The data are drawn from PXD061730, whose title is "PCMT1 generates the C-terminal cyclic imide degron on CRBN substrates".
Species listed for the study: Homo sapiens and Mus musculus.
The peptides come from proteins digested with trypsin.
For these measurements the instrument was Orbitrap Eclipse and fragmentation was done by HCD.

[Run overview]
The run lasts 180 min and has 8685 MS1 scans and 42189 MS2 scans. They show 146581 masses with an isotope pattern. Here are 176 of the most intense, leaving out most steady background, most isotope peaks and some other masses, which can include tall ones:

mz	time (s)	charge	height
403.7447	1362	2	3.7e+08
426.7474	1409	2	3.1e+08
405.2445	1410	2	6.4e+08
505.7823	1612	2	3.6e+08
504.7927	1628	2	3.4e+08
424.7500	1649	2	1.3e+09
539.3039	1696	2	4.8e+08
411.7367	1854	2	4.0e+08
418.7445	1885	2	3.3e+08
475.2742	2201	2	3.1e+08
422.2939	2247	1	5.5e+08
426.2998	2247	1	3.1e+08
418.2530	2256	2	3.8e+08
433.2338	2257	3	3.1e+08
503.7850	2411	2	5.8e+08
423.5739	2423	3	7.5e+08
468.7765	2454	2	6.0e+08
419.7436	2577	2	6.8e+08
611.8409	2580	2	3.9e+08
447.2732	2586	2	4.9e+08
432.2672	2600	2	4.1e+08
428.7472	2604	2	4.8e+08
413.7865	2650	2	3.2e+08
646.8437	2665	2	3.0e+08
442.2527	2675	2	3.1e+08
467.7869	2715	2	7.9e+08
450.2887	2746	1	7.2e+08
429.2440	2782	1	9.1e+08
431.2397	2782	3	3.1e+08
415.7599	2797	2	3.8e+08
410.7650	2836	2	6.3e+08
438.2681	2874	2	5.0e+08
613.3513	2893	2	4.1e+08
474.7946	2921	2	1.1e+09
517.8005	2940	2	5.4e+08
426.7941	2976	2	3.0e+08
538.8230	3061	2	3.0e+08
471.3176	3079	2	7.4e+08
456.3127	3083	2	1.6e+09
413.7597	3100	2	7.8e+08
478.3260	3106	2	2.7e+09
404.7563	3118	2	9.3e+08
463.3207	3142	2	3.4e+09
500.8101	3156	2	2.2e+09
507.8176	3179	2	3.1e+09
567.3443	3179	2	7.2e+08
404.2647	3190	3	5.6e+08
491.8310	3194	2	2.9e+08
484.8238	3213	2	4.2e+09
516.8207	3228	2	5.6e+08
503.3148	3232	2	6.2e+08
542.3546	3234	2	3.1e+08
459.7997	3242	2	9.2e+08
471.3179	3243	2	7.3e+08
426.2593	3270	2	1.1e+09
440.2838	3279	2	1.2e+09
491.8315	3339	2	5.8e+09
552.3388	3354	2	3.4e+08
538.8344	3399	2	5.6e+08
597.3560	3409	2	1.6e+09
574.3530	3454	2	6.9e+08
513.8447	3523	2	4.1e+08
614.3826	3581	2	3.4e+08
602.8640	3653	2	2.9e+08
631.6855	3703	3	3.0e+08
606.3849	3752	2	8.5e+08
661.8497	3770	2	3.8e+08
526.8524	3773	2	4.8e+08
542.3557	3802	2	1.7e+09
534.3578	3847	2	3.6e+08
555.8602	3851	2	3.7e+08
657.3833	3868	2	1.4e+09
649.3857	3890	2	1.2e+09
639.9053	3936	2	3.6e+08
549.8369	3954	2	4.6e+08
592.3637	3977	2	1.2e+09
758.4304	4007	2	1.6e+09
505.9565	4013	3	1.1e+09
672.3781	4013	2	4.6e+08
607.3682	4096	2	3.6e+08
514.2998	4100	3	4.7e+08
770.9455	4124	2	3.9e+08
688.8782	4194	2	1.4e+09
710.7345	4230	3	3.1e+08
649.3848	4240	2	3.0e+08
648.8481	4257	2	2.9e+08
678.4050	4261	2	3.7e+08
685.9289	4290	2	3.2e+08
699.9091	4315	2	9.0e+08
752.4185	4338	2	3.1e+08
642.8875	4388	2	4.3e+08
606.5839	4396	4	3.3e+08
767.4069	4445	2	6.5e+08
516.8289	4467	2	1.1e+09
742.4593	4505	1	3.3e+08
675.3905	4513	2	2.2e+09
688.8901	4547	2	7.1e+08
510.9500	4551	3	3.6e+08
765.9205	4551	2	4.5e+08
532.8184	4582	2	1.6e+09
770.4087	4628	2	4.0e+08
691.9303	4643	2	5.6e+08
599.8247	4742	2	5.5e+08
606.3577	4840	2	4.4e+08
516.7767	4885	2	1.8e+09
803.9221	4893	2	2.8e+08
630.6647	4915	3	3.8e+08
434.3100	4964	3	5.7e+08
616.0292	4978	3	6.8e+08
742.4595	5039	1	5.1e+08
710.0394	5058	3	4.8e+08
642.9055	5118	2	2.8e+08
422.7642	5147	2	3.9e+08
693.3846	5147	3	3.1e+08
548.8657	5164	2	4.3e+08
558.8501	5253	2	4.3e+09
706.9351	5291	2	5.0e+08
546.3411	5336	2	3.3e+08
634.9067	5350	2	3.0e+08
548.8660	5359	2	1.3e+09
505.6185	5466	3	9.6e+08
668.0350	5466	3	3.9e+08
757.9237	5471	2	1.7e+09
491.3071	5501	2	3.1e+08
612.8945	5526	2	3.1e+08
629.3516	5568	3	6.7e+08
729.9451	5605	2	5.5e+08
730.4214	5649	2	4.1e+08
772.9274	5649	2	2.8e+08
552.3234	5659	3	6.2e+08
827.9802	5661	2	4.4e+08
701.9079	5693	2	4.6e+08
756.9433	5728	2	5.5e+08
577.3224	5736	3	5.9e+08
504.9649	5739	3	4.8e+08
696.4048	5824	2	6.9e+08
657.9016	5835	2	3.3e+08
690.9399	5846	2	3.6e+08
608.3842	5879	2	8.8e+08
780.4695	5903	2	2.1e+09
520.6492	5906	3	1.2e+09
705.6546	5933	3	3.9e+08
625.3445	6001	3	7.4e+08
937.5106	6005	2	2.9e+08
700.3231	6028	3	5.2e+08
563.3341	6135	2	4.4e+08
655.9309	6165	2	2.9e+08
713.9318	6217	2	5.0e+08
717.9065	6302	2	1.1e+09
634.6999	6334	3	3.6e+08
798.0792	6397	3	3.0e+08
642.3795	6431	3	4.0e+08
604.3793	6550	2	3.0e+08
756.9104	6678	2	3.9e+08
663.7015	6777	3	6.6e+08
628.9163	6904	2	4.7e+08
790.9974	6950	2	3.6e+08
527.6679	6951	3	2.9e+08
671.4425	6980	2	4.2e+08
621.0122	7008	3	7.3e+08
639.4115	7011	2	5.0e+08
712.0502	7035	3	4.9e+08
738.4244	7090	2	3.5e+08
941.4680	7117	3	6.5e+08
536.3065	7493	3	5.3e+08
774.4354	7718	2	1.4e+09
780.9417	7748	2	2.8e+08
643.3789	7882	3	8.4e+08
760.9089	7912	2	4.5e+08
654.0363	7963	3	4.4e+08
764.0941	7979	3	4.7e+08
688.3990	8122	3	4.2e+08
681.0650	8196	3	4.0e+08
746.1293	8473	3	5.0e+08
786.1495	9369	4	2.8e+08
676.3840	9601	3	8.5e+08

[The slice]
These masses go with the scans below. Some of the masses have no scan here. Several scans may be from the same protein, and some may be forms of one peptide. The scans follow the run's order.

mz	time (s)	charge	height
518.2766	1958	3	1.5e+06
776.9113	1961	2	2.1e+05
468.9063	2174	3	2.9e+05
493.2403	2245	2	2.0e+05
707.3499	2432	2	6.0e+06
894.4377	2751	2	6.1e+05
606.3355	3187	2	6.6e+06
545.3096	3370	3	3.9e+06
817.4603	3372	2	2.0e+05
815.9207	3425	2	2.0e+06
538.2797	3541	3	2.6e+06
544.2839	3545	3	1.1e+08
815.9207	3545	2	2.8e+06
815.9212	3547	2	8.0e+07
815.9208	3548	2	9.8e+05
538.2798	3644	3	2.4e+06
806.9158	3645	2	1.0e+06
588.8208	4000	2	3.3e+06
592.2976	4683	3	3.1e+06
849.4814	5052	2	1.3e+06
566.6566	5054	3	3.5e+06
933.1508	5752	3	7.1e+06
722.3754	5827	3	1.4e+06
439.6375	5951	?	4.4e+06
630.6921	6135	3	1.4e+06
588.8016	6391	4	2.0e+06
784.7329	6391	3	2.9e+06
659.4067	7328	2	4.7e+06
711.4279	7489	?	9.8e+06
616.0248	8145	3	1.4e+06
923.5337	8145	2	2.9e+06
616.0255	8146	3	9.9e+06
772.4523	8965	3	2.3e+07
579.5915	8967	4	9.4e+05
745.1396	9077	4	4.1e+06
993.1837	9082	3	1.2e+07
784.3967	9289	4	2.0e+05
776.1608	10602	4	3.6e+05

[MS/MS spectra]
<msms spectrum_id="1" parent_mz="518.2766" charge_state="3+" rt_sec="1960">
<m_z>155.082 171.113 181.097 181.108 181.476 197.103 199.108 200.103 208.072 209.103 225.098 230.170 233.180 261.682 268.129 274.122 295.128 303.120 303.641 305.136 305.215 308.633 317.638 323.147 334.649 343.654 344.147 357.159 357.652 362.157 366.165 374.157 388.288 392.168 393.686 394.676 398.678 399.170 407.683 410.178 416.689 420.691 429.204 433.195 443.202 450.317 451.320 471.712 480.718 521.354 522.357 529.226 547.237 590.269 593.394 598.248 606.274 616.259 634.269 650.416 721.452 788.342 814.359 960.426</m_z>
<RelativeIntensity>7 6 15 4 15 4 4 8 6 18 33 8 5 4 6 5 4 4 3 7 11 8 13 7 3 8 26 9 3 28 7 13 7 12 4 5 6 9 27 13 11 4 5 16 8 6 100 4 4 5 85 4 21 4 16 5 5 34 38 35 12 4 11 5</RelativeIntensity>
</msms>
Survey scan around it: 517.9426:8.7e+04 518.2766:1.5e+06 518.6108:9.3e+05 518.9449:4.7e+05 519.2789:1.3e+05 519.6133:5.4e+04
Top hit: SHHANSPTAGAAK(+304.21) (prob. 99%)
Protein: Microtubule-associated protein RP/EB family member 2 (Mapre2, Q8R001)
Peak annotations: internal PT-CO at 171.113, internal PT-H2O at 181.097, internal HA-CO at 181.108, a2 at 197.103, internal PT at 199.108, internal AGA at 200.103, internal HA at 209.103, b2 at 225.098, y2(2+) at 261.682, b5(2+) at 274.122, whole tag at 305.215, b6-H2O(2+) at 308.633, b6(2+) at 317.638, internal HAN at 323.147, b3-H2O at 344.147, b7-H2O(2+) at 357.159, b7-NH3(2+) at 357.652, b3 at 362.157, b7(2+) at 366.165, b8-H2O(2+) at 407.683, internal HANS at 410.178, b8(2+) at 416.689, b4 at 433.195, b9-H2O(2+) at 443.202, y1 at 451.320, b10-H2O(2+) at 471.712, b10(2+) at 480.718, y2 at 522.357, b5-H2O at 529.226, b5 at 547.237, y3 at 593.394, a6 at 606.274, b6-H2O at 616.259, b6 at 634.269, y4 at 650.416, y5 at 721.452, b8-H2O at 814.359, b10 at 960.426

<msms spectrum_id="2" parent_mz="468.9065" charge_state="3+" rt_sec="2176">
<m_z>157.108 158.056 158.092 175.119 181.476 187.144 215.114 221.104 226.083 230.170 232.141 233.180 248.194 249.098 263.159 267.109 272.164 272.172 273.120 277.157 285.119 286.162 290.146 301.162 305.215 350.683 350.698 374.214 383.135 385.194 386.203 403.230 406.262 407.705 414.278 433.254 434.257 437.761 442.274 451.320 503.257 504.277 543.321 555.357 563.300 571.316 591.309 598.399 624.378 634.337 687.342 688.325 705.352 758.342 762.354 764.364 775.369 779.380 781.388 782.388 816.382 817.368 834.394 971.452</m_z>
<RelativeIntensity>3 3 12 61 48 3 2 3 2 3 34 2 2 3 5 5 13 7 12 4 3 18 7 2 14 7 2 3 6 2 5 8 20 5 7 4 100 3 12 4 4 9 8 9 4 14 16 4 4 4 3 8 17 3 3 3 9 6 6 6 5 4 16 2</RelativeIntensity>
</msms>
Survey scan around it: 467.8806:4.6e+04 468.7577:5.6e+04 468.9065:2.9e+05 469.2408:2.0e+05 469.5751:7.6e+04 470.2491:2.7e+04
Top hit: (+304.21)-EHENSTLDR (prob. 99%)
Protein: Disheveled-associated activator of morphogenesis 1 (Daam1, Q8BPM0)
Peak annotations: y1-H2O at 157.108, y1-NH3 at 158.092, y1 at 175.119, internal HE-H2O at 249.098, internal HE at 267.109, y2-NH3 at 273.120, b2-H2O(2+) at 277.157, b2(2+) at 286.162, y2 at 290.146, whole tag at 305.215, b3(2+) at 350.683, y3-NH3 at 386.203, y3 at 403.230, a1 at 406.262, b4(2+) at 407.705, b1 at 434.257, y4 at 504.277, a2 at 543.321, b2 at 571.316, y5 at 591.309, y6-H2O at 687.342, y6-NH3 at 688.325, y6 at 705.352, y7-H2O at 816.382, y7-NH3 at 817.368, y7 at 834.394, y8 at 971.452

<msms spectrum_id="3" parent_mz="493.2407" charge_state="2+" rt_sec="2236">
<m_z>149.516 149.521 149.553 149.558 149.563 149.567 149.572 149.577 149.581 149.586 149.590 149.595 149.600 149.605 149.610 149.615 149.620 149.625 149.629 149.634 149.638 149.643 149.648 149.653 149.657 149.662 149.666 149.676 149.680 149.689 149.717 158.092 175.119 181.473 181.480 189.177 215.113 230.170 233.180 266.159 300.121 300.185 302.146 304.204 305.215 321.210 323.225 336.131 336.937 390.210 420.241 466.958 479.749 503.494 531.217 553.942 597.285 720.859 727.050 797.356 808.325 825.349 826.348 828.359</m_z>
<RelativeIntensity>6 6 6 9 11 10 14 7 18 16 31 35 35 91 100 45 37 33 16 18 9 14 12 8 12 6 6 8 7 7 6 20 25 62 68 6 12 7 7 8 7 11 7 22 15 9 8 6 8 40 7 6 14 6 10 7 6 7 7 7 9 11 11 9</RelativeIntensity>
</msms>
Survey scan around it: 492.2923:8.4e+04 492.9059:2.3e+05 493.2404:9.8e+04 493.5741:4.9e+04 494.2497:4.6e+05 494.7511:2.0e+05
Top hit: no confident match

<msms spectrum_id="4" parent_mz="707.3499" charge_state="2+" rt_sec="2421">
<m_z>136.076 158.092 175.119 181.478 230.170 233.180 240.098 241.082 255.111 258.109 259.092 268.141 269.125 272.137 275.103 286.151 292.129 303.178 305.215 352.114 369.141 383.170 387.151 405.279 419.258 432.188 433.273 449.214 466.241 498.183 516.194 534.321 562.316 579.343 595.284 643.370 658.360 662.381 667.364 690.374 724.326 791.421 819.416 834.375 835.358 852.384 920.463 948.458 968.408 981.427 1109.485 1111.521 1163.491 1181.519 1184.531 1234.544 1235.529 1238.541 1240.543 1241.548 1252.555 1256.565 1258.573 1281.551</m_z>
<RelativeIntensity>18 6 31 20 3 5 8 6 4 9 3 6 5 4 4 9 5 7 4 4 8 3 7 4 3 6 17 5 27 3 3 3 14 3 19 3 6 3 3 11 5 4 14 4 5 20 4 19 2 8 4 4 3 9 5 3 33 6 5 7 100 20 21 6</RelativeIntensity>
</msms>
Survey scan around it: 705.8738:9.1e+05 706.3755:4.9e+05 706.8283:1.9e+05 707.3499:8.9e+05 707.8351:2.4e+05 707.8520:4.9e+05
Top hit: (+304.21)-QEQEEYQR (prob. 99%)
Protein: Unconventional myosin-Id (Myo1d, Q5SYD0)
Peak annotations: Imm-Y at 136.076, y1-NH3 at 158.092, y1 at 175.119, internal EQ-H2O at 240.098, internal EE-H2O at 241.082, internal EQ at 258.109, internal EE at 259.092, y2-NH3 at 286.151, internal YQ at 292.129, y2 at 303.178, whole tag at 305.215, internal EQE-H2O at 369.141, internal EQE at 387.151, a1 at 405.279, b1 at 433.273, y3-NH3 at 449.214, y3 at 466.241, internal EQEE at 516.194, a2 at 534.321, b2 at 562.316, y4 at 595.284, a3 at 662.381, b3 at 690.374, y5 at 724.326, a4 at 791.421, b4 at 819.416, y6-H2O at 834.375, y6-NH3 at 835.358, y6 at 852.384, a5 at 920.463, b5 at 948.458, y7 at 981.427, b6 at 1111.521

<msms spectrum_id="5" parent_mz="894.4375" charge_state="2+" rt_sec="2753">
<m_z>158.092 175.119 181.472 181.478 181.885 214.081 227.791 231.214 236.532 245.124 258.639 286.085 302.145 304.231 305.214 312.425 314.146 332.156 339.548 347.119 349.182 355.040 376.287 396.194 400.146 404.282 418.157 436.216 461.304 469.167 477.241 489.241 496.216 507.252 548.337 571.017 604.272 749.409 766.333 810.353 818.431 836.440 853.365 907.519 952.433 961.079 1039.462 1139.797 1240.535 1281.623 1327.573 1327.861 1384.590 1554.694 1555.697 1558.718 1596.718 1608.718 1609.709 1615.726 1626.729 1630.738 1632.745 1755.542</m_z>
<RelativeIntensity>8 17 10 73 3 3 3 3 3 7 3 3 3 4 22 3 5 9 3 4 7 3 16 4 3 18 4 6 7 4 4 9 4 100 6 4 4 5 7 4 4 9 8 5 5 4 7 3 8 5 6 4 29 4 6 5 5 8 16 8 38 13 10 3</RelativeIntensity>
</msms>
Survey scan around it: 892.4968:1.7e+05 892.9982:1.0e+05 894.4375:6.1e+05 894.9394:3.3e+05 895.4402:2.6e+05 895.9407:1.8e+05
Top hit: (+304.21)-VGSGGSSVSSGDASSSR (prob. 99%)
Protein: E3 ubiquitin-protein ligase TRIM41 (Trim41, Q5NCC3)
Peak annotations: y1-NH3 at 158.092, y1 at 175.119, y2-NH3 at 245.124, whole tag at 305.214, y3-NH3 at 332.156, internal SSGD at 347.119, y3 at 349.182, a1 at 376.287, b1 at 404.282, y4 at 436.216, b2 at 461.304, y5-H2O at 489.241, y5 at 507.252, b3 at 548.337, y6-H2O at 604.272, b6 at 749.409, y8 at 766.333, b7-H2O at 818.431, b7 at 836.440, y9 at 853.365, y10 at 952.433, y11 at 1039.462, y14 at 1240.535, b12 at 1281.623, y15 at 1327.573, y16 at 1384.590

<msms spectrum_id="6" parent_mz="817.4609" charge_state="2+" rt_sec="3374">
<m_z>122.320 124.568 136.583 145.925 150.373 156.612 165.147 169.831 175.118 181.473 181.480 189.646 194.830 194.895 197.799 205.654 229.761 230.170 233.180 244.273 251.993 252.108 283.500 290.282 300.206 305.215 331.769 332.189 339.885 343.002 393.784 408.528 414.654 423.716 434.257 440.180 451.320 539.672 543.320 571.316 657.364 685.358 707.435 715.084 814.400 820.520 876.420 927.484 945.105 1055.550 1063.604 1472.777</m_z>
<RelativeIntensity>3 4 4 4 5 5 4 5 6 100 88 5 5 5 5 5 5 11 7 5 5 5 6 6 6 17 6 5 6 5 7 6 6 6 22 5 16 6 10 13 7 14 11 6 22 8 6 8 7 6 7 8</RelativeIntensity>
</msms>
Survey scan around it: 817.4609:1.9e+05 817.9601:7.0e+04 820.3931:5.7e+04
Top hit: (+304.21)-EHNELQQK(+304.21) (prob. 99%)
Protein: Disheveled-associated activator of morphogenesis 1 (Daam1, Q8BPM0)
Peak annotations: whole tag at 305.215, b1 at 434.257, y1 at 451.320, a2 at 543.320, b2 at 571.316, a3 at 657.364, b3 at 685.358, y3 at 707.435, b4 at 814.400, y4 at 820.520, b5 at 927.484, b6 at 1055.550, y6 at 1063.604

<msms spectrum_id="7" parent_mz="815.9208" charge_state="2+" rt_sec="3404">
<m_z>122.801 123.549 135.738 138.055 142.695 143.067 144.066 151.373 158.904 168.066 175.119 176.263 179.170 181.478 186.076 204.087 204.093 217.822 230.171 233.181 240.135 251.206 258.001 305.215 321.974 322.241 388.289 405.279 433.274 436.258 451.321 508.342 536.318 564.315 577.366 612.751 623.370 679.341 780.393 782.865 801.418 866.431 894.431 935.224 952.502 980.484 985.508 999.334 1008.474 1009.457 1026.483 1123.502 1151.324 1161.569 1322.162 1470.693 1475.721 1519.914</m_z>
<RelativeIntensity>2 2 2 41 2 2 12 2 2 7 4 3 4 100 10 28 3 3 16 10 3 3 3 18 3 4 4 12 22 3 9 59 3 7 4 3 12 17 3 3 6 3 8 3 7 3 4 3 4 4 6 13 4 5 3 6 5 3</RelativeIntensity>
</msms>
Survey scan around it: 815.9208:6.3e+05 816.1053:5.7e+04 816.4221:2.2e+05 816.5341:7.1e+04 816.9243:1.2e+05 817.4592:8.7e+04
Top hit: (+304.21)-QMDTNNDGK(+304.21) (prob. 99%)
Protein: Hippocalcin-like protein 1 (Hpcal1, P62748) (or a close relative)
Peak annotations: whole tag at 305.215, a1 at 405.279, b1 at 433.274, y1 at 451.321, y2 at 508.342, a2 at 536.318, b2 at 564.315, y3 at 623.370, b3 at 679.341, b4 at 780.393, b5 at 894.431, y6 at 952.502, a6 at 980.484, b6 at 1008.474, b7 at 1123.502

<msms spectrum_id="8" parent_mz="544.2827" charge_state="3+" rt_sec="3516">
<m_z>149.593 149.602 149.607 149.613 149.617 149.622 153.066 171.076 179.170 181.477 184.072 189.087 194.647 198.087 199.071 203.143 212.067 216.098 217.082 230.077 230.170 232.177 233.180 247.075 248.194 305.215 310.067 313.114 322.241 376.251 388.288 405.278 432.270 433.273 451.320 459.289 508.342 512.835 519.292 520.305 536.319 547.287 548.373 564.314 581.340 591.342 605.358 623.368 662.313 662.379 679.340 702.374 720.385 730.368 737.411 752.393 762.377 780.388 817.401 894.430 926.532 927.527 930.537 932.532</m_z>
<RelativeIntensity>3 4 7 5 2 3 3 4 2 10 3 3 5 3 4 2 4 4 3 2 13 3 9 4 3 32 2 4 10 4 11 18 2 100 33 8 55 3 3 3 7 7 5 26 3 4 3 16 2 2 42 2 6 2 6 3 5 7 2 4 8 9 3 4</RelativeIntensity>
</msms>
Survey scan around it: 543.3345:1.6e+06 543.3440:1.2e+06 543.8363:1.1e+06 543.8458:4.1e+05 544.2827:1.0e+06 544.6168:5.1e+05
The same neutral mass as scan 7, in a different charge state, but 2 min later. Shared peaks include scan 7's b1, b2, b3, b4, b5, y1, y2 and y3.
Top hit: (+304.21)-QMDTNNDGK(+304.21) (prob. 99%)
Protein: Hippocalcin-like protein 1 (Hpcal1, P62748) (or a close relative)
Peak annotations: internal DT-CO at 189.087, internal TN-H2O at 198.087, internal DT-H2O at 199.071, internal TN at 216.098, internal DT at 217.082, internal ND at 230.077, internal MD at 247.075, whole tag at 305.215, a1 at 405.278, b1 at 433.273, y1 at 451.320, y2 at 508.342, a2 at 536.319, b2-NH3 at 547.287, b2 at 564.314, y3-H2O at 605.358, y3 at 623.368, b3-NH3 at 662.313, b3 at 679.340, y4-NH3 at 720.385, y4 at 737.411, a4 at 752.393, b4-H2O at 762.377, b4 at 780.388, b5 at 894.430

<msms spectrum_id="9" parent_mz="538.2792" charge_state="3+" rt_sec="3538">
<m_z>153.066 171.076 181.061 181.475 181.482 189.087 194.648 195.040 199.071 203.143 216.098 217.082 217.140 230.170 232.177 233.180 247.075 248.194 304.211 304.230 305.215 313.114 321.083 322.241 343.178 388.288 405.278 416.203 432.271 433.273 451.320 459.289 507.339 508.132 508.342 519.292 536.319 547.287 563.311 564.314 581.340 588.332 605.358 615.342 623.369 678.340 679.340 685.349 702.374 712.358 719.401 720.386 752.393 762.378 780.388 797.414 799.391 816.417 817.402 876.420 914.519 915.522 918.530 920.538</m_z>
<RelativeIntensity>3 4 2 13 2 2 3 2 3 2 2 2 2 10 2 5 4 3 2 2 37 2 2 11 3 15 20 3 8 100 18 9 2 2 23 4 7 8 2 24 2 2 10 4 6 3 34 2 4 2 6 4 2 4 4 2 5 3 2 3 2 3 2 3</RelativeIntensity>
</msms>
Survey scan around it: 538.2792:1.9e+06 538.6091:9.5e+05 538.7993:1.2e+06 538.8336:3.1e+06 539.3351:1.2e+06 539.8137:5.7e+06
Against scan 8, this peptide measures about 18.01 Da lighter. The peaks in common include scan 8's b1, b2, b3, b4, y1 and y2. Shifted by that mass: that scan's y3 to 605.358, y4 to 719.401.
Top hit: (+304.21)-QMDTNND(-18.01)GK(+304.21) (prob. 85%) / anything else (prob. 15%)
Protein: Hippocalcin-like protein 1 (Hpcal1, P62748) (or a close relative)
Peak annotations: internal DT-CO at 189.087, internal DT-H2O at 199.071, internal TN at 216.098, internal DT at 217.082, internal MD at 247.075, whole tag at 305.215, a1 at 405.278, b1 at 433.273, y1 at 451.320, y2 at 508.342, a2 at 536.319, b2-NH3 at 547.287, b2 at 564.314, y3-NH3 at 588.332, y3 at 605.358, b3 at 679.340, y4-NH3 at 702.374, y4 at 719.401, a4 at 752.393, b4-H2O at 762.378, b4 at 780.388, y5-NH3 at 816.417, b5-H2O at 876.420

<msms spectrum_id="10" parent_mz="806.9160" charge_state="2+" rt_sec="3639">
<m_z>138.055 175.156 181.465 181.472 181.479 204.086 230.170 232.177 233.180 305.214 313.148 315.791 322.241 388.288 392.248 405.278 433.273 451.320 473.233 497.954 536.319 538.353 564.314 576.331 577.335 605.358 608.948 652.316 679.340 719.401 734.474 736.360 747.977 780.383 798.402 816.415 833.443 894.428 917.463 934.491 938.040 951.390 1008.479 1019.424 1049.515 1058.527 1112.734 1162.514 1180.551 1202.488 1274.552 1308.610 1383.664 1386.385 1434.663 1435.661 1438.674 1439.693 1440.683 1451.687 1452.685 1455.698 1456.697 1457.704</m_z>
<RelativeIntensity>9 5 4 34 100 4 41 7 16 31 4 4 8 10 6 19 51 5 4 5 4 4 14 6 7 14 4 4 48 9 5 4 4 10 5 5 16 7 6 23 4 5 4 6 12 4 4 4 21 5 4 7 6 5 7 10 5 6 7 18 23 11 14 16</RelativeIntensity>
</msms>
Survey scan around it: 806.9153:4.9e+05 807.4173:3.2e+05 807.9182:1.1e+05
The same neutral mass as scan 9, in a different charge state, but 2 min later. Recurring here: that scan's b1, b2, b3, b4, y1, y3 and y4.
Top hit: (+304.21)-QMDTNND(-18.01)GK(+304.21) (prob. 90%)
Protein: Hippocalcin-like protein 1 (Hpcal1, P62748) (or a close relative)
Peak annotations: whole tag at 305.214, a1 at 405.278, b1 at 433.273, y1 at 451.320, a2 at 536.319, b2 at 564.314, y3 at 605.358, b3 at 679.340, y4 at 719.401, b4 at 780.383, p-NH3(2+) at 798.402, y5-NH3 at 816.415, y5 at 833.443, b5 at 894.428, y6-NH3 at 917.463, y6 at 934.491, b6 at 1008.479, y7 at 1049.515, b8 at 1162.514, y8 at 1180.551

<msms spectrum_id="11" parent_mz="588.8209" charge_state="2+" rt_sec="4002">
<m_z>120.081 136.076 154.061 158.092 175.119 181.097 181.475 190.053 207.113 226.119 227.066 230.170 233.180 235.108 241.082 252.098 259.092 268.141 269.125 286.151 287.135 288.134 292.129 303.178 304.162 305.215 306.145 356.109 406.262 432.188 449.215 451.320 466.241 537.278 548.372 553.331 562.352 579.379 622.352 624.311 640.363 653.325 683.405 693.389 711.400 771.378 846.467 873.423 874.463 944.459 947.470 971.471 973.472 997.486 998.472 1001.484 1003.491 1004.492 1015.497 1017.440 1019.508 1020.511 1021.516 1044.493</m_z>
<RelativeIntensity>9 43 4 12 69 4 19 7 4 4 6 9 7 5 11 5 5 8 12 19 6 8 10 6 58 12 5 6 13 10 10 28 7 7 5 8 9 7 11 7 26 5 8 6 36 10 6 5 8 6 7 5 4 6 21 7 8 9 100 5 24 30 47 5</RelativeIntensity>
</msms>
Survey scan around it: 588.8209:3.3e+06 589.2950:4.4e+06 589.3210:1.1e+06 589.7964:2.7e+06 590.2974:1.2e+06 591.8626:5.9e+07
Top hit: (+304.21)-TFSAYQR (prob. 99%)
Protein: Disheveled-associated activator of morphogenesis 1 (Daam1, Q8BPM0)
Peak annotations: Imm-F at 120.081, Imm-Y at 136.076, y1-NH3 at 158.092, y1 at 175.119, y2-NH3 at 286.151, internal FSA-H2O at 288.134, y2 at 303.178, whole tag at 305.215, internal FSA at 306.145, b1 at 406.262, y3-NH3 at 449.215, y3 at 466.241, y4 at 537.278, b2 at 553.331, b3-H2O at 622.352, y5 at 624.311, b3 at 640.363, a4 at 683.405, b4-H2O at 693.389, b4 at 711.400, y6 at 771.378, a5 at 846.467, b5 at 874.463

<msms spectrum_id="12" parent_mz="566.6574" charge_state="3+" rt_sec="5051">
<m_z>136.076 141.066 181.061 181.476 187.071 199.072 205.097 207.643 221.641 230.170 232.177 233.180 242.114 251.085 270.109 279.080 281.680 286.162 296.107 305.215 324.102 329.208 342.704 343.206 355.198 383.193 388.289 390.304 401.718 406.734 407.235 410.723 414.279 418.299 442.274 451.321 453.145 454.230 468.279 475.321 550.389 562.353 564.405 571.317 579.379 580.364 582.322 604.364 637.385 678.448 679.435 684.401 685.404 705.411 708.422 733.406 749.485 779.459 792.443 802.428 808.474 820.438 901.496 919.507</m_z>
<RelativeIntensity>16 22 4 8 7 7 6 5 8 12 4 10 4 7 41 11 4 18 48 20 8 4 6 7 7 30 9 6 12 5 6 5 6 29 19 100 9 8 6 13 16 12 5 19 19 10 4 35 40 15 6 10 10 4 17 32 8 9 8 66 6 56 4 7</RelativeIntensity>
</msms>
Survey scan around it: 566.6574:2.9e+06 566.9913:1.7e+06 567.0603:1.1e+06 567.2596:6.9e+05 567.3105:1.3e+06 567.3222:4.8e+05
Top hit: (+304.21)-IGEESVAAGEK(+304.21) (prob. 99%)
Protein: Inositol-1-monophosphatase (Impa1, Q924B0)
Peak annotations: internal GE at 187.071, y2-H2O(2+) at 281.680, whole tag at 305.215, a1 at 390.304, b1 at 418.299, y1 at 451.321, b2 at 475.321, y2-H2O at 562.353, y2 at 580.364, b3 at 604.364, y3 at 637.385, a4 at 705.411, y4 at 708.422, b4 at 733.406, y5 at 779.459, a5 at 792.443, b5-H2O at 802.428, b5 at 820.438, b6-H2O at 901.496, b6 at 919.507

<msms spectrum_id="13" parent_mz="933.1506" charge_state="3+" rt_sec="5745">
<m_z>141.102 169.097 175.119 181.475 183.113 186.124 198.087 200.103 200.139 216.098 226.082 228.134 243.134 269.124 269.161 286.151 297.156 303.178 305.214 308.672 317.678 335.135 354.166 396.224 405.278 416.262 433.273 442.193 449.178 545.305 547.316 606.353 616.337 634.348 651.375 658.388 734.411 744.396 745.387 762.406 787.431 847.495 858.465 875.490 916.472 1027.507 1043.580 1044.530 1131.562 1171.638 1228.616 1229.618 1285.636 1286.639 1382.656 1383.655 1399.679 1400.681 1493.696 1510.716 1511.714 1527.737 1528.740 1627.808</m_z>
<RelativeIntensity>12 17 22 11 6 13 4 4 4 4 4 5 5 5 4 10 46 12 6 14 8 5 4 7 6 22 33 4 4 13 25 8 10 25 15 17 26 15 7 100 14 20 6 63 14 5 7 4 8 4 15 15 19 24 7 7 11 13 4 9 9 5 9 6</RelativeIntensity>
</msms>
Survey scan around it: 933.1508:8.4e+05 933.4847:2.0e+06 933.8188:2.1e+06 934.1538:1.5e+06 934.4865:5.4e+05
Top hit: (+304.21)-QNSQLPAQVQNGPSQEELEIQR (prob. 99%)
Protein: Protein enabled homolog (Enah, Q03173)
Peak annotations: internal PA-CO at 141.102, internal PA at 169.097, y1 at 175.119, internal SQ-H2O at 198.087, internal AQ at 200.103, internal QV-CO at 200.139, internal SQ at 216.098, internal QV at 228.134, internal EL at 243.134, internal NGP at 269.124, y2-NH3 at 286.151, internal PAQ at 297.156, y2 at 303.178, whole tag at 305.214, internal PAQV at 396.224, a1 at 405.278, y3 at 416.262, b1 at 433.273, internal PSQE at 442.193, y4 at 545.305, b2 at 547.316, a3 at 606.353, b3-H2O at 616.337, b3 at 634.348, y5 at 658.388, a4 at 734.411, b4-H2O at 744.396, b4-NH3 at 745.387, b4 at 762.406, y6 at 787.431, a5 at 847.495, b5-NH3 at 858.465, b5 at 875.490, y7 at 916.472, y8-NH3 at 1027.507, b7 at 1043.580, y8 at 1044.530, y9 at 1131.562, b8 at 1171.638, y10 at 1228.616, y10 isotope at 1229.618, y11 at 1285.636, y11 isotope at 1286.639, y12-NH3 at 1382.656, y12-NH3 isotope at 1383.655, y12 at 1399.679, y12 isotope at 1400.681, y13-NH3 at 1510.716, y13-NH3 isotope at 1511.714, y13 at 1527.737, y13 isotope at 1528.740

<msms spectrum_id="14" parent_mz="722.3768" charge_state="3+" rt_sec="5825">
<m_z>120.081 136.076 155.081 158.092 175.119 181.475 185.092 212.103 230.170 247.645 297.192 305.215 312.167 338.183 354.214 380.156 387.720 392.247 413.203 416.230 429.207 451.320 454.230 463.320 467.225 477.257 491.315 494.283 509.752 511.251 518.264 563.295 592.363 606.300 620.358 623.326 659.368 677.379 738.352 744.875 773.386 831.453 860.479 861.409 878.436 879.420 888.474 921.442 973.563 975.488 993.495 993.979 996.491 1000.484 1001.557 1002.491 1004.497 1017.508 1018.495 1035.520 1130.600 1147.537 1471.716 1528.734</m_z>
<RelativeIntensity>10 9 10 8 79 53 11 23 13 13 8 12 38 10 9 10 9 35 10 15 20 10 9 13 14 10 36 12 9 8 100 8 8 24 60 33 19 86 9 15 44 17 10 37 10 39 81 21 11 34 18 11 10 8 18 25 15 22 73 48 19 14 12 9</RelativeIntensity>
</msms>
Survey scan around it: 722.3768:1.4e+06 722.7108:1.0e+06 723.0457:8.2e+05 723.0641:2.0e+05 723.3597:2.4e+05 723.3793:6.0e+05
Top hit: (+304.21)-SVEGPGGLEPSLDEYRR (prob. 99%)
Protein: Protein FAM171A2 (Fam171a2, A2A699)
Peak annotations: Imm-Y at 136.076, internal GP at 155.081, y1-NH3 at 158.092, y1 at 175.119, internal PS at 185.092, internal GPG at 212.103, y3(2+) at 247.645, whole tag at 305.215, y4(2+) at 312.167, b1 at 392.247, internal PSLD at 413.203, internal PGGLE at 454.230, a2 at 463.320, y3-NH3 at 477.257, b2 at 491.315, y3 at 494.283, y8-NH3(2+) at 509.752, y8(2+) at 518.264, a3 at 592.363, y4-NH3 at 606.300, b3 at 620.358, y4 at 623.326, b4-H2O at 659.368, b4 at 677.379, y5 at 738.352, y13(2+) at 744.875, y14(2+) at 773.386, b6 at 831.453, a7 at 860.479, y16-H2O(2+) at 878.436, b7 at 888.474, y7-NH3 at 921.442, a8 at 973.563, b8 at 1001.557, y8-H2O at 1017.508, y8-NH3 at 1018.495, y8 at 1035.520, b9 at 1130.600, y9-NH3 at 1147.537, y13-NH3 at 1471.716, y14-NH3 at 1528.734

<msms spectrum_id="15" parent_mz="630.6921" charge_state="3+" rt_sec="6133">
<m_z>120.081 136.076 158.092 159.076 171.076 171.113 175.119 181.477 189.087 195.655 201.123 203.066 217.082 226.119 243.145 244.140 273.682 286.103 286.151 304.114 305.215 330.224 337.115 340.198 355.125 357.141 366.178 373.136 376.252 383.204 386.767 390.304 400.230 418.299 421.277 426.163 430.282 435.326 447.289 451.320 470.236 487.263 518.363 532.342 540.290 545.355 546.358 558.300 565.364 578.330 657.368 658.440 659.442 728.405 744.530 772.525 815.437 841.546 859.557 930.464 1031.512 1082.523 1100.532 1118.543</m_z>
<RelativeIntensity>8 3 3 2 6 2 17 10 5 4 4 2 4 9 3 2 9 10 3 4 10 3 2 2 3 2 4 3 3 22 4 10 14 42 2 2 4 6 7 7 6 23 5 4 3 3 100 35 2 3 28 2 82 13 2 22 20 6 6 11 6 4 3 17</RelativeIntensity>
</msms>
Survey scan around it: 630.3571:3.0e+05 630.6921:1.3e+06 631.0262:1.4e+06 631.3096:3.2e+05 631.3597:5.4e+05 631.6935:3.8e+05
Top hit: (+304.21)-IQIISTDSAVASPQR (prob. 99%)
Protein: Nuclear receptor subfamily 2 group C member 2 (Nr2c2, P49117)
Peak annotations: y1-NH3 at 158.092, internal SA at 159.076, internal ST-H2O at 171.076, internal AV at 171.113, y1 at 175.119, internal ST at 189.087, internal IS at 201.123, internal DS at 203.066, internal TD at 217.082, internal PQ at 226.119, internal STD-H2O at 286.103, y2-NH3 at 286.151, internal STD at 304.114, whole tag at 305.215, y3-NH3 at 383.204, a1 at 390.304, y3 at 400.230, b1 at 418.299, y4-NH3 at 470.236, y4 at 487.263, a2 at 518.363, y5-H2O at 540.290, b2 at 546.358, y5 at 558.300, y6 at 657.368, b3 at 659.442, y7 at 728.405, a4 at 744.530, b4 at 772.525, y8 at 815.437, b5-H2O at 841.546, b5 at 859.557, y9 at 930.464, y10 at 1031.512, y11-H2O at 1100.532, y11 at 1118.543

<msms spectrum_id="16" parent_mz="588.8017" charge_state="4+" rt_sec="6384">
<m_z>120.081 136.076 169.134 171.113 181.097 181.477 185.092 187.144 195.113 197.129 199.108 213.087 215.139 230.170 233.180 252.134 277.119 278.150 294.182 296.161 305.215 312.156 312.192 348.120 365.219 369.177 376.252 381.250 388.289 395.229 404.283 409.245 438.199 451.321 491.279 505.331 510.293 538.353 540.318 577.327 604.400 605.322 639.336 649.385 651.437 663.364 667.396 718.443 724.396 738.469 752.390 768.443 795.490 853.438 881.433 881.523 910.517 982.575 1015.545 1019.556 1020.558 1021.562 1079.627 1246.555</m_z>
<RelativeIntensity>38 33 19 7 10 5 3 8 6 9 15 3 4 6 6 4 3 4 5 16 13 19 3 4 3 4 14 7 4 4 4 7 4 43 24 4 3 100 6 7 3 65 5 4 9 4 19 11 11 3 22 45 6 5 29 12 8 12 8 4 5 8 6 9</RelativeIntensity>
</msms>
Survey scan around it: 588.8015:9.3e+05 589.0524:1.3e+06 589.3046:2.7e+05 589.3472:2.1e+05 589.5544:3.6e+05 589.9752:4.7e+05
Top hit: (+304.21)-ADNFEYSDPVDGSISK(+304.21) (prob. 99%)
Protein: Phosphoglucomutase-1 (Pgm1, Q9D0F9)
Peak annotations: Imm-F at 120.081, Imm-Y at 136.076, internal PV-CO at 169.134, internal DP-CO at 185.092, internal PV at 197.129, internal DP at 213.087, internal FE at 277.119, whole tag at 305.215, internal DPV at 312.156, internal PVDG at 369.177, b1 at 376.252, y1 at 451.321, b2 at 491.279, y2 at 538.353, a3 at 577.327, b3 at 605.322, y3 at 651.437, a4 at 724.396, y4 at 738.469, b4 at 752.390, y5 at 795.490, a5 at 853.438, b5 at 881.433, y6 at 910.517, b8 at 1246.555

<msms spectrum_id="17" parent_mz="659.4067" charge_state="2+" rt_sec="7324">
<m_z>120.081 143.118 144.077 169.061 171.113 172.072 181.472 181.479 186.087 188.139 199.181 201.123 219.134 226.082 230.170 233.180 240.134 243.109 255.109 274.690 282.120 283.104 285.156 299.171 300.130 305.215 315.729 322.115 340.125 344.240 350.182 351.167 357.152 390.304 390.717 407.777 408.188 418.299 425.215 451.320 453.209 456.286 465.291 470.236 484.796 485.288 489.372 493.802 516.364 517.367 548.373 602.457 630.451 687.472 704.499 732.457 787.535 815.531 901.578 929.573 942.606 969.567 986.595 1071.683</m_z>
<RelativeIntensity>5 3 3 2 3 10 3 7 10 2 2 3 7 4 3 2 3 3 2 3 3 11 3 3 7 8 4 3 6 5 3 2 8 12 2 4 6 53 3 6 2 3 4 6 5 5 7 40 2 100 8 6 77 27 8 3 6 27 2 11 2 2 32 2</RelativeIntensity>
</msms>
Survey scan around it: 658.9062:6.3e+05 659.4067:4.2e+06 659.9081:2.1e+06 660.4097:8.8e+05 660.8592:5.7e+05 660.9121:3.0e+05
Top hit: (+304.21)-LVIGQNGILS (prob. 99%)
Protein: Phosphoglucomutase-1 (Pgm1, Q9D0F9)
Peak annotations: internal IG-CO at 143.118, internal NG-CO at 144.077, internal IG at 171.113, internal NG at 172.072, internal GQ at 186.087, y2-H2O at 201.123, y2 at 219.134, internal QN at 243.109, internal NGI at 285.156, internal IGQ at 299.171, internal GQN at 300.130, whole tag at 305.215, internal GQNG at 357.152, a1 at 390.304, b1 at 418.299, a2 at 489.372, b2 at 517.367, a3 at 602.457, b3 at 630.451, b4 at 687.472, a5 at 787.535, b5 at 815.531, a6 at 901.578, b6 at 929.573, b7-NH3 at 969.567, b7 at 986.595

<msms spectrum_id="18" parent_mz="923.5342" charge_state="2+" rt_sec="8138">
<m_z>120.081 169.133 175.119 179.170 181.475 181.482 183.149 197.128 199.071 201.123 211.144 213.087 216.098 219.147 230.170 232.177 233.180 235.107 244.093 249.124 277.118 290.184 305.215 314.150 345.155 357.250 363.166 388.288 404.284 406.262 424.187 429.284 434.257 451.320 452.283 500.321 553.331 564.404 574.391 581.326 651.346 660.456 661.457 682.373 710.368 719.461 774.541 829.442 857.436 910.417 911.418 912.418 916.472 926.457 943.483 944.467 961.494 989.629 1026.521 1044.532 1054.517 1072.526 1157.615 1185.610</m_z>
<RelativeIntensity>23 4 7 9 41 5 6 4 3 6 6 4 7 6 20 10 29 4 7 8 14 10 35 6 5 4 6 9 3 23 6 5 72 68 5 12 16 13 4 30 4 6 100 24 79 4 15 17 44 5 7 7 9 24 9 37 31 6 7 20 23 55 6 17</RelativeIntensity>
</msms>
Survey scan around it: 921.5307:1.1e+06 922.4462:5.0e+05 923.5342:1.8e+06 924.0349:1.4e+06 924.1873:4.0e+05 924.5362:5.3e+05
Top hit: (+304.21)-EFEFSQLPLK(+304.21) (prob. 99%)
Protein: Signal recognition particle receptor subunit beta (Srprb, P47758)
Peak annotations: Imm-F at 120.081, internal LP-CO at 183.149, internal LP at 211.144, internal SQ at 216.098, internal FS at 235.107, internal FE-CO at 249.124, internal FE at 277.118, whole tag at 305.215, internal FSQ-H2O at 345.155, internal FSQ at 363.166, a1 at 406.262, internal FEF at 424.187, b1 at 434.257, y1 at 451.320, a2 at 553.331, y2 at 564.404, b2 at 581.326, y3 at 661.457, a3 at 682.373, b3 at 710.368, y4 at 774.541, a4 at 829.442, b4 at 857.436, a5 at 916.472, b5-H2O at 926.457, b5 at 944.467, y6 at 989.629, a6 at 1044.532, b6-H2O at 1054.517, b6 at 1072.526, a7 at 1157.615, b7 at 1185.610

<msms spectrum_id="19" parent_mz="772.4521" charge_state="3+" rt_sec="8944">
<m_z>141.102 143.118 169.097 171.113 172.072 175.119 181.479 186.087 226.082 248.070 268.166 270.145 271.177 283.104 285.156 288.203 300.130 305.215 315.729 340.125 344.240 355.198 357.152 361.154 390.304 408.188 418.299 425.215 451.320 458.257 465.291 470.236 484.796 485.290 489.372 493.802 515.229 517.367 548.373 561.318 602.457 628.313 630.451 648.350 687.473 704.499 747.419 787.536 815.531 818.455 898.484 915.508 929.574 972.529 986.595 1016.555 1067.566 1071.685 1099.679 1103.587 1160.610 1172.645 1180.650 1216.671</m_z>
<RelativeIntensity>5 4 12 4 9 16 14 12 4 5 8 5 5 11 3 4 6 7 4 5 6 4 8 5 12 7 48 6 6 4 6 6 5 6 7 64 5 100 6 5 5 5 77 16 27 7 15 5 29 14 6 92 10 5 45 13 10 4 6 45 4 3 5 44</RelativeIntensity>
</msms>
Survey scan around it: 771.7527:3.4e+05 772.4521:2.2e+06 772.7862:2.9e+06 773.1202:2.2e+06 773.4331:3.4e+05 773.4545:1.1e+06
Compared with scan 17, this peptide measures about 997.54 Da heavier. The peaks in common include that scan's b1, b2, b3, b4, b5, b6 and b7. Moved by the same mass: scan 17's y2 to 1216.671 (y11 here).
Top hit: (+304.21)-LVIGQNGILSTPAVSC(+57.02)IIR (prob. 99%)
Protein: Phosphoglucomutase-1 (Pgm1, Q9D0F9)
Peak annotations: internal PA-CO at 141.102, internal IG-CO at 143.118, internal PA at 169.097, internal IG at 171.113, internal NG at 172.072, y1 at 175.119, internal GQ at 186.087, internal SC(+57.02) at 248.070, internal PAV at 268.166, internal TPA at 270.145, y2-NH3 at 271.177, internal NGI at 285.156, y2 at 288.203, internal GQN at 300.130, whole tag at 305.215, internal PAVS at 355.198, internal GQNG at 357.152, internal SC(+57.02)I at 361.154, a1 at 390.304, b1 at 418.299, y8(2+) at 458.257, a2 at 489.372, internal PAVSC(+57.02) at 515.229, b2 at 517.367, y4 at 561.318, a3 at 602.457, internal PAVSC(+57.02)I at 628.313, b3 at 630.451, y5 at 648.350, b4 at 687.473, y6 at 747.419, a5 at 787.536, b5 at 815.531, y7 at 818.455, y8-NH3 at 898.484, y8 at 915.508, b6 at 929.574, b7 at 986.595, y9 at 1016.555, a8 at 1071.685, b8 at 1099.679, y10 at 1103.587, y11 at 1216.671

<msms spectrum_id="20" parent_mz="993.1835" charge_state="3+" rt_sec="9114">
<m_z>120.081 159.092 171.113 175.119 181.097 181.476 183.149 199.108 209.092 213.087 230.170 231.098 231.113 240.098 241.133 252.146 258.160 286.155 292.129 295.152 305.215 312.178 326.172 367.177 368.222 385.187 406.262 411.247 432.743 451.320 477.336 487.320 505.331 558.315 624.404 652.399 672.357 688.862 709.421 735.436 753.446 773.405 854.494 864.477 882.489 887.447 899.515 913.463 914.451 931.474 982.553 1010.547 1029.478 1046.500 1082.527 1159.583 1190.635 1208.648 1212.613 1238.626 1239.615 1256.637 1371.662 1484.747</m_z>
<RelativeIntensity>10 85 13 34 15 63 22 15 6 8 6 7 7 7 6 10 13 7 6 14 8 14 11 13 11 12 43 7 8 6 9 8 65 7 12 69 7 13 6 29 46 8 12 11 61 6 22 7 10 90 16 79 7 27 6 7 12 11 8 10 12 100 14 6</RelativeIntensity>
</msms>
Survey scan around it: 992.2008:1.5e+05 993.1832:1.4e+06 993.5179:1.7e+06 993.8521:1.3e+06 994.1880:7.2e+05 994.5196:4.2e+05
Top hit: (+304.21)-TVFTEQPTWVIDPIDGTTNFVHR (prob. 99%)
Protein: Inositol-1-monophosphatase (Impa1, Q924B0)
Peak annotations: Imm-F at 120.081, Imm-W at 159.092, internal PT-CO at 171.113, y1 at 175.119, internal PT-H2O at 181.097, internal PT at 199.108, internal DP at 213.087, internal TE at 231.098, internal WV-CO at 258.160, internal WV at 286.155, y2-NH3 at 295.152, whole tag at 305.215, y2 at 312.178, internal IDP at 326.172, internal PTW-H2O at 367.177, internal PTW at 385.187, b1 at 406.262, y3 at 411.247, a2 at 477.336, b2-H2O at 487.320, b2 at 505.331, y4 at 558.315, a3 at 624.404, b3 at 652.399, y5 at 672.357, b4-H2O at 735.436, b4 at 753.446, y6 at 773.405, a5 at 854.494, b5-H2O at 864.477, b5 at 882.489, y8-H2O at 913.463, y8-NH3 at 914.451, y8 at 931.474, a6 at 982.553, b6 at 1010.547, y9-NH3 at 1029.478, y9 at 1046.500, y10 at 1159.583, b8-H2O at 1190.635, b8 at 1208.648, y11-H2O at 1238.626, y11-NH3 at 1239.615, y11 at 1256.637, y12 at 1371.662, y13 at 1484.747

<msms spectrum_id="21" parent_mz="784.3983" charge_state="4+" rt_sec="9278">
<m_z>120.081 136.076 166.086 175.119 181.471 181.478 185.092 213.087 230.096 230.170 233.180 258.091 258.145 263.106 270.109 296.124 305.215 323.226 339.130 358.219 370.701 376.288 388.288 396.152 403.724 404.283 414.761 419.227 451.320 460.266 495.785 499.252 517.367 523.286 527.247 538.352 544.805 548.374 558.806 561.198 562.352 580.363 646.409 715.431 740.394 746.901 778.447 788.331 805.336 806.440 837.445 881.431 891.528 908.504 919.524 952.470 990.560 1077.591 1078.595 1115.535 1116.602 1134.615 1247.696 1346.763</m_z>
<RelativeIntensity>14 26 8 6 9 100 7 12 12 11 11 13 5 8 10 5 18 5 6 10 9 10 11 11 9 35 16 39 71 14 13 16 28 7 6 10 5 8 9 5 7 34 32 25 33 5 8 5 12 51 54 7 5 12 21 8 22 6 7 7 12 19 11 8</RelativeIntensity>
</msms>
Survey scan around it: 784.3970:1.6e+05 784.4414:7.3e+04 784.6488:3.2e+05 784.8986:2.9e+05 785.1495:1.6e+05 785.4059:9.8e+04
Top hit: (+304.21)-VLEC(+57.02)LASGIVM(+15.99)PDGSGIYDPC(+57.02)EK(+304.21) (prob. 99%)
Protein: Interleukin enhancer-binding factor 3 (Ilf3, Q9Z1X4)
Peak annotations: Imm-Y at 136.076, internal PD-CO at 185.092, internal PD at 213.087, internal PC(+57.02)-CO at 230.096, internal PC(+57.02) at 258.091, internal SGI at 258.145, internal PDG at 270.109, whole tag at 305.215, y3(2+) at 370.701, a1 at 376.288, b1 at 404.283, y4(2+) at 419.227, y1 at 451.320, b2 at 517.367, internal PDGSGI at 527.247, y2-H2O at 562.352, y2 at 580.363, b3 at 646.409, y3 at 740.394, a4 at 778.447, b4 at 806.440, y4 at 837.445, a5 at 891.528, b5 at 919.524, y5 at 952.470, b6 at 990.560, b7 at 1077.591, b7 isotope at 1078.595, y6 at 1115.535, b8-H2O at 1116.602, b8 at 1134.615, b9 at 1247.696, b10 at 1346.763

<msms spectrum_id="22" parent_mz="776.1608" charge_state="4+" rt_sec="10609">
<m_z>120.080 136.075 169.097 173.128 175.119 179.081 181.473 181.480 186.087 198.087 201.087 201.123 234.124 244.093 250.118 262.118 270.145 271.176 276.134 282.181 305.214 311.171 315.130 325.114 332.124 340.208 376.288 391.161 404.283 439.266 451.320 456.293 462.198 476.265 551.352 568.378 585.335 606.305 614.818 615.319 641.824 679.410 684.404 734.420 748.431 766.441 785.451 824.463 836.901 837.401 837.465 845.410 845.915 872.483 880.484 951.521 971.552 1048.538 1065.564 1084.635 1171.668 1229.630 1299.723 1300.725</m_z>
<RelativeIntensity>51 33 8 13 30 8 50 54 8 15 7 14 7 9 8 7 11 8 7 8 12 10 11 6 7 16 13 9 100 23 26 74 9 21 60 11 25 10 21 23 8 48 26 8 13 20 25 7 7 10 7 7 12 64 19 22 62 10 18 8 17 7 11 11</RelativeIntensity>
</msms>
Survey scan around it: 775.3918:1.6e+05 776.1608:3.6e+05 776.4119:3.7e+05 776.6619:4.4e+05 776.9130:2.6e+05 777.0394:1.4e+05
Top hit: (+304.21)-VFQSNANYAENFIQSIVSTVEPALR (prob. 99%)
Protein: Phosphoglucomutase-1 (Pgm1, Q9D0F9)
Peak annotations: Imm-F at 120.080, Imm-Y at 136.075, internal PA at 169.097, internal SI-CO at 173.128, y1 at 175.119, internal NA at 186.087, internal AE at 201.087, internal SI at 201.123, internal NF-CO at 234.124, internal EN at 244.093, internal NF at 262.118, y2-NH3 at 271.176, internal FQ at 276.134, internal PAL at 282.181, whole tag at 305.214, internal AEN at 315.130, a1 at 376.288, internal ENF at 391.161, b1 at 404.283, y4-NH3 at 439.266, y4 at 456.293, internal AENF at 462.198, b2 at 551.352, y5 at 585.335, b3 at 679.410, y6 at 684.404, b4-H2O at 748.431, b4 at 766.441, y7 at 785.451, y15(2+) at 837.465, y8 at 872.483, b5 at 880.484, b6 at 951.521, y9 at 971.552, b7-NH3 at 1048.538, b7 at 1065.564, y10 at 1084.635, y11 at 1171.668, y12 at 1299.723, y12 isotope at 1300.725

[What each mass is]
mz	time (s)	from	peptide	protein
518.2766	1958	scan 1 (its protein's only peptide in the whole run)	SHHANSPTAGAAK(+304.21)	Mapre2 (rests on one peptide)
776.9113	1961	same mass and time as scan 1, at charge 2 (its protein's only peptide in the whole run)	SHHANSPTAGAAK(+304.21)	Mapre2 (rests on one peptide)
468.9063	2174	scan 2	(+304.21)-EHENSTLDR	Daam1
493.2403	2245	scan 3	no label	-
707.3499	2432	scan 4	(+304.21)-QEQEEYQR	Myo1d
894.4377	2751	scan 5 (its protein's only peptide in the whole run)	(+304.21)-VGSGGSSVSSGDASSSR	Trim41 (rests on one peptide)
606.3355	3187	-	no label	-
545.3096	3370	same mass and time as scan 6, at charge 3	(+304.21)-EHNELQQK(+304.21)	Daam1
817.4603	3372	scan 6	(+304.21)-EHNELQQK(+304.21)	Daam1
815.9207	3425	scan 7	(+304.21)-QMDTNNDGK(+304.21)	Hpcal1 (or a close relative)
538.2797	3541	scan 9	(+304.21)-QMDTNND(-18.01)GK(+304.21)	Hpcal1 (or a close relative)
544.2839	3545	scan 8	(+304.21)-QMDTNNDGK(+304.21)	Hpcal1 (or a close relative)
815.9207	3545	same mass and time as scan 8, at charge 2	(+304.21)-QMDTNNDGK(+304.21)	Hpcal1 (or a close relative)
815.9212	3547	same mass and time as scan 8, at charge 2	(+304.21)-QMDTNNDGK(+304.21)	Hpcal1 (or a close relative)
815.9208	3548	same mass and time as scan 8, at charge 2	(+304.21)-QMDTNNDGK(+304.21)	Hpcal1 (or a close relative)
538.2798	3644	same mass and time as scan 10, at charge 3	(+304.21)-QMDTNND(-18.01)GK(+304.21)	Hpcal1 (or a close relative)
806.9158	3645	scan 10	(+304.21)-QMDTNND(-18.01)GK(+304.21)	Hpcal1 (or a close relative)
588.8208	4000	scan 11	(+304.21)-TFSAYQR	Daam1
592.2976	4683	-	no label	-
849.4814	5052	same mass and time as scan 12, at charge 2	(+304.21)-IGEESVAAGEK(+304.21)	Impa1
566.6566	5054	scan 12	(+304.21)-IGEESVAAGEK(+304.21)	Impa1
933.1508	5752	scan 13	(+304.21)-QNSQLPAQVQNGPSQEELEIQR	Enah
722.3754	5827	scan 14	(+304.21)-SVEGPGGLEPSLDEYRR	Fam171a2
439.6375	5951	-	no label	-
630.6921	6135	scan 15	(+304.21)-IQIISTDSAVASPQR	Nr2c2
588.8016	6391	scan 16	(+304.21)-ADNFEYSDPVDGSISK(+304.21)	Pgm1
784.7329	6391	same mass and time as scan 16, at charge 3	(+304.21)-ADNFEYSDPVDGSISK(+304.21)	Pgm1
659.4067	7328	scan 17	(+304.21)-LVIGQNGILS	Pgm1
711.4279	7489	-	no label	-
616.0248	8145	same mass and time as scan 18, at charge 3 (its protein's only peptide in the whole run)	(+304.21)-EFEFSQLPLK(+304.21)	Srprb (rests on one peptide)
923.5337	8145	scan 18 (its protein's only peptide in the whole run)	(+304.21)-EFEFSQLPLK(+304.21)	Srprb (rests on one peptide)
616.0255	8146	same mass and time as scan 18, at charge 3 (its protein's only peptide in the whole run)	(+304.21)-EFEFSQLPLK(+304.21)	Srprb (rests on one peptide)
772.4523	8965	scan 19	(+304.21)-LVIGQNGILSTPAVSC(+57.02)IIR	Pgm1
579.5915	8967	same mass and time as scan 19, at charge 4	(+304.21)-LVIGQNGILSTPAVSC(+57.02)IIR	Pgm1
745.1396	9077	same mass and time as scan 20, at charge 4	(+304.21)-TVFTEQPTWVIDPIDGTTNFVHR	Impa1
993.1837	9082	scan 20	(+304.21)-TVFTEQPTWVIDPIDGTTNFVHR	Impa1
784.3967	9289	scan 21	(+304.21)-VLEC(+57.02)LASGIVM(+15.99)PDGSGIYDPC(+57.02)EK(+304.21)	Ilf3
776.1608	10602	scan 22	(+304.21)-VFQSNANYAENFIQSIVSTVEPALR	Pgm1

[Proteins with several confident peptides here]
- Scans 2, 6 and 11: 3 peptides of Disheveled-associated activator of morphogenesis 1 (Daam1, Q8BPM0). These scans cover residues 322-330, 458-465 and 648-654 of its 1077 residues.
- Scans 12 and 20: 2 peptides of Inositol-1-monophosphatase (Impa1, Q924B0). These scans cover residues 68-101 of its 277 residues.
- Scans 16, 17, 19 and 22: 4 peptides of Phosphoglucomutase-1 (Pgm1, Q9D0F9). These scans cover residues 28-52, 86-104 and 471-486 of its 562 residues.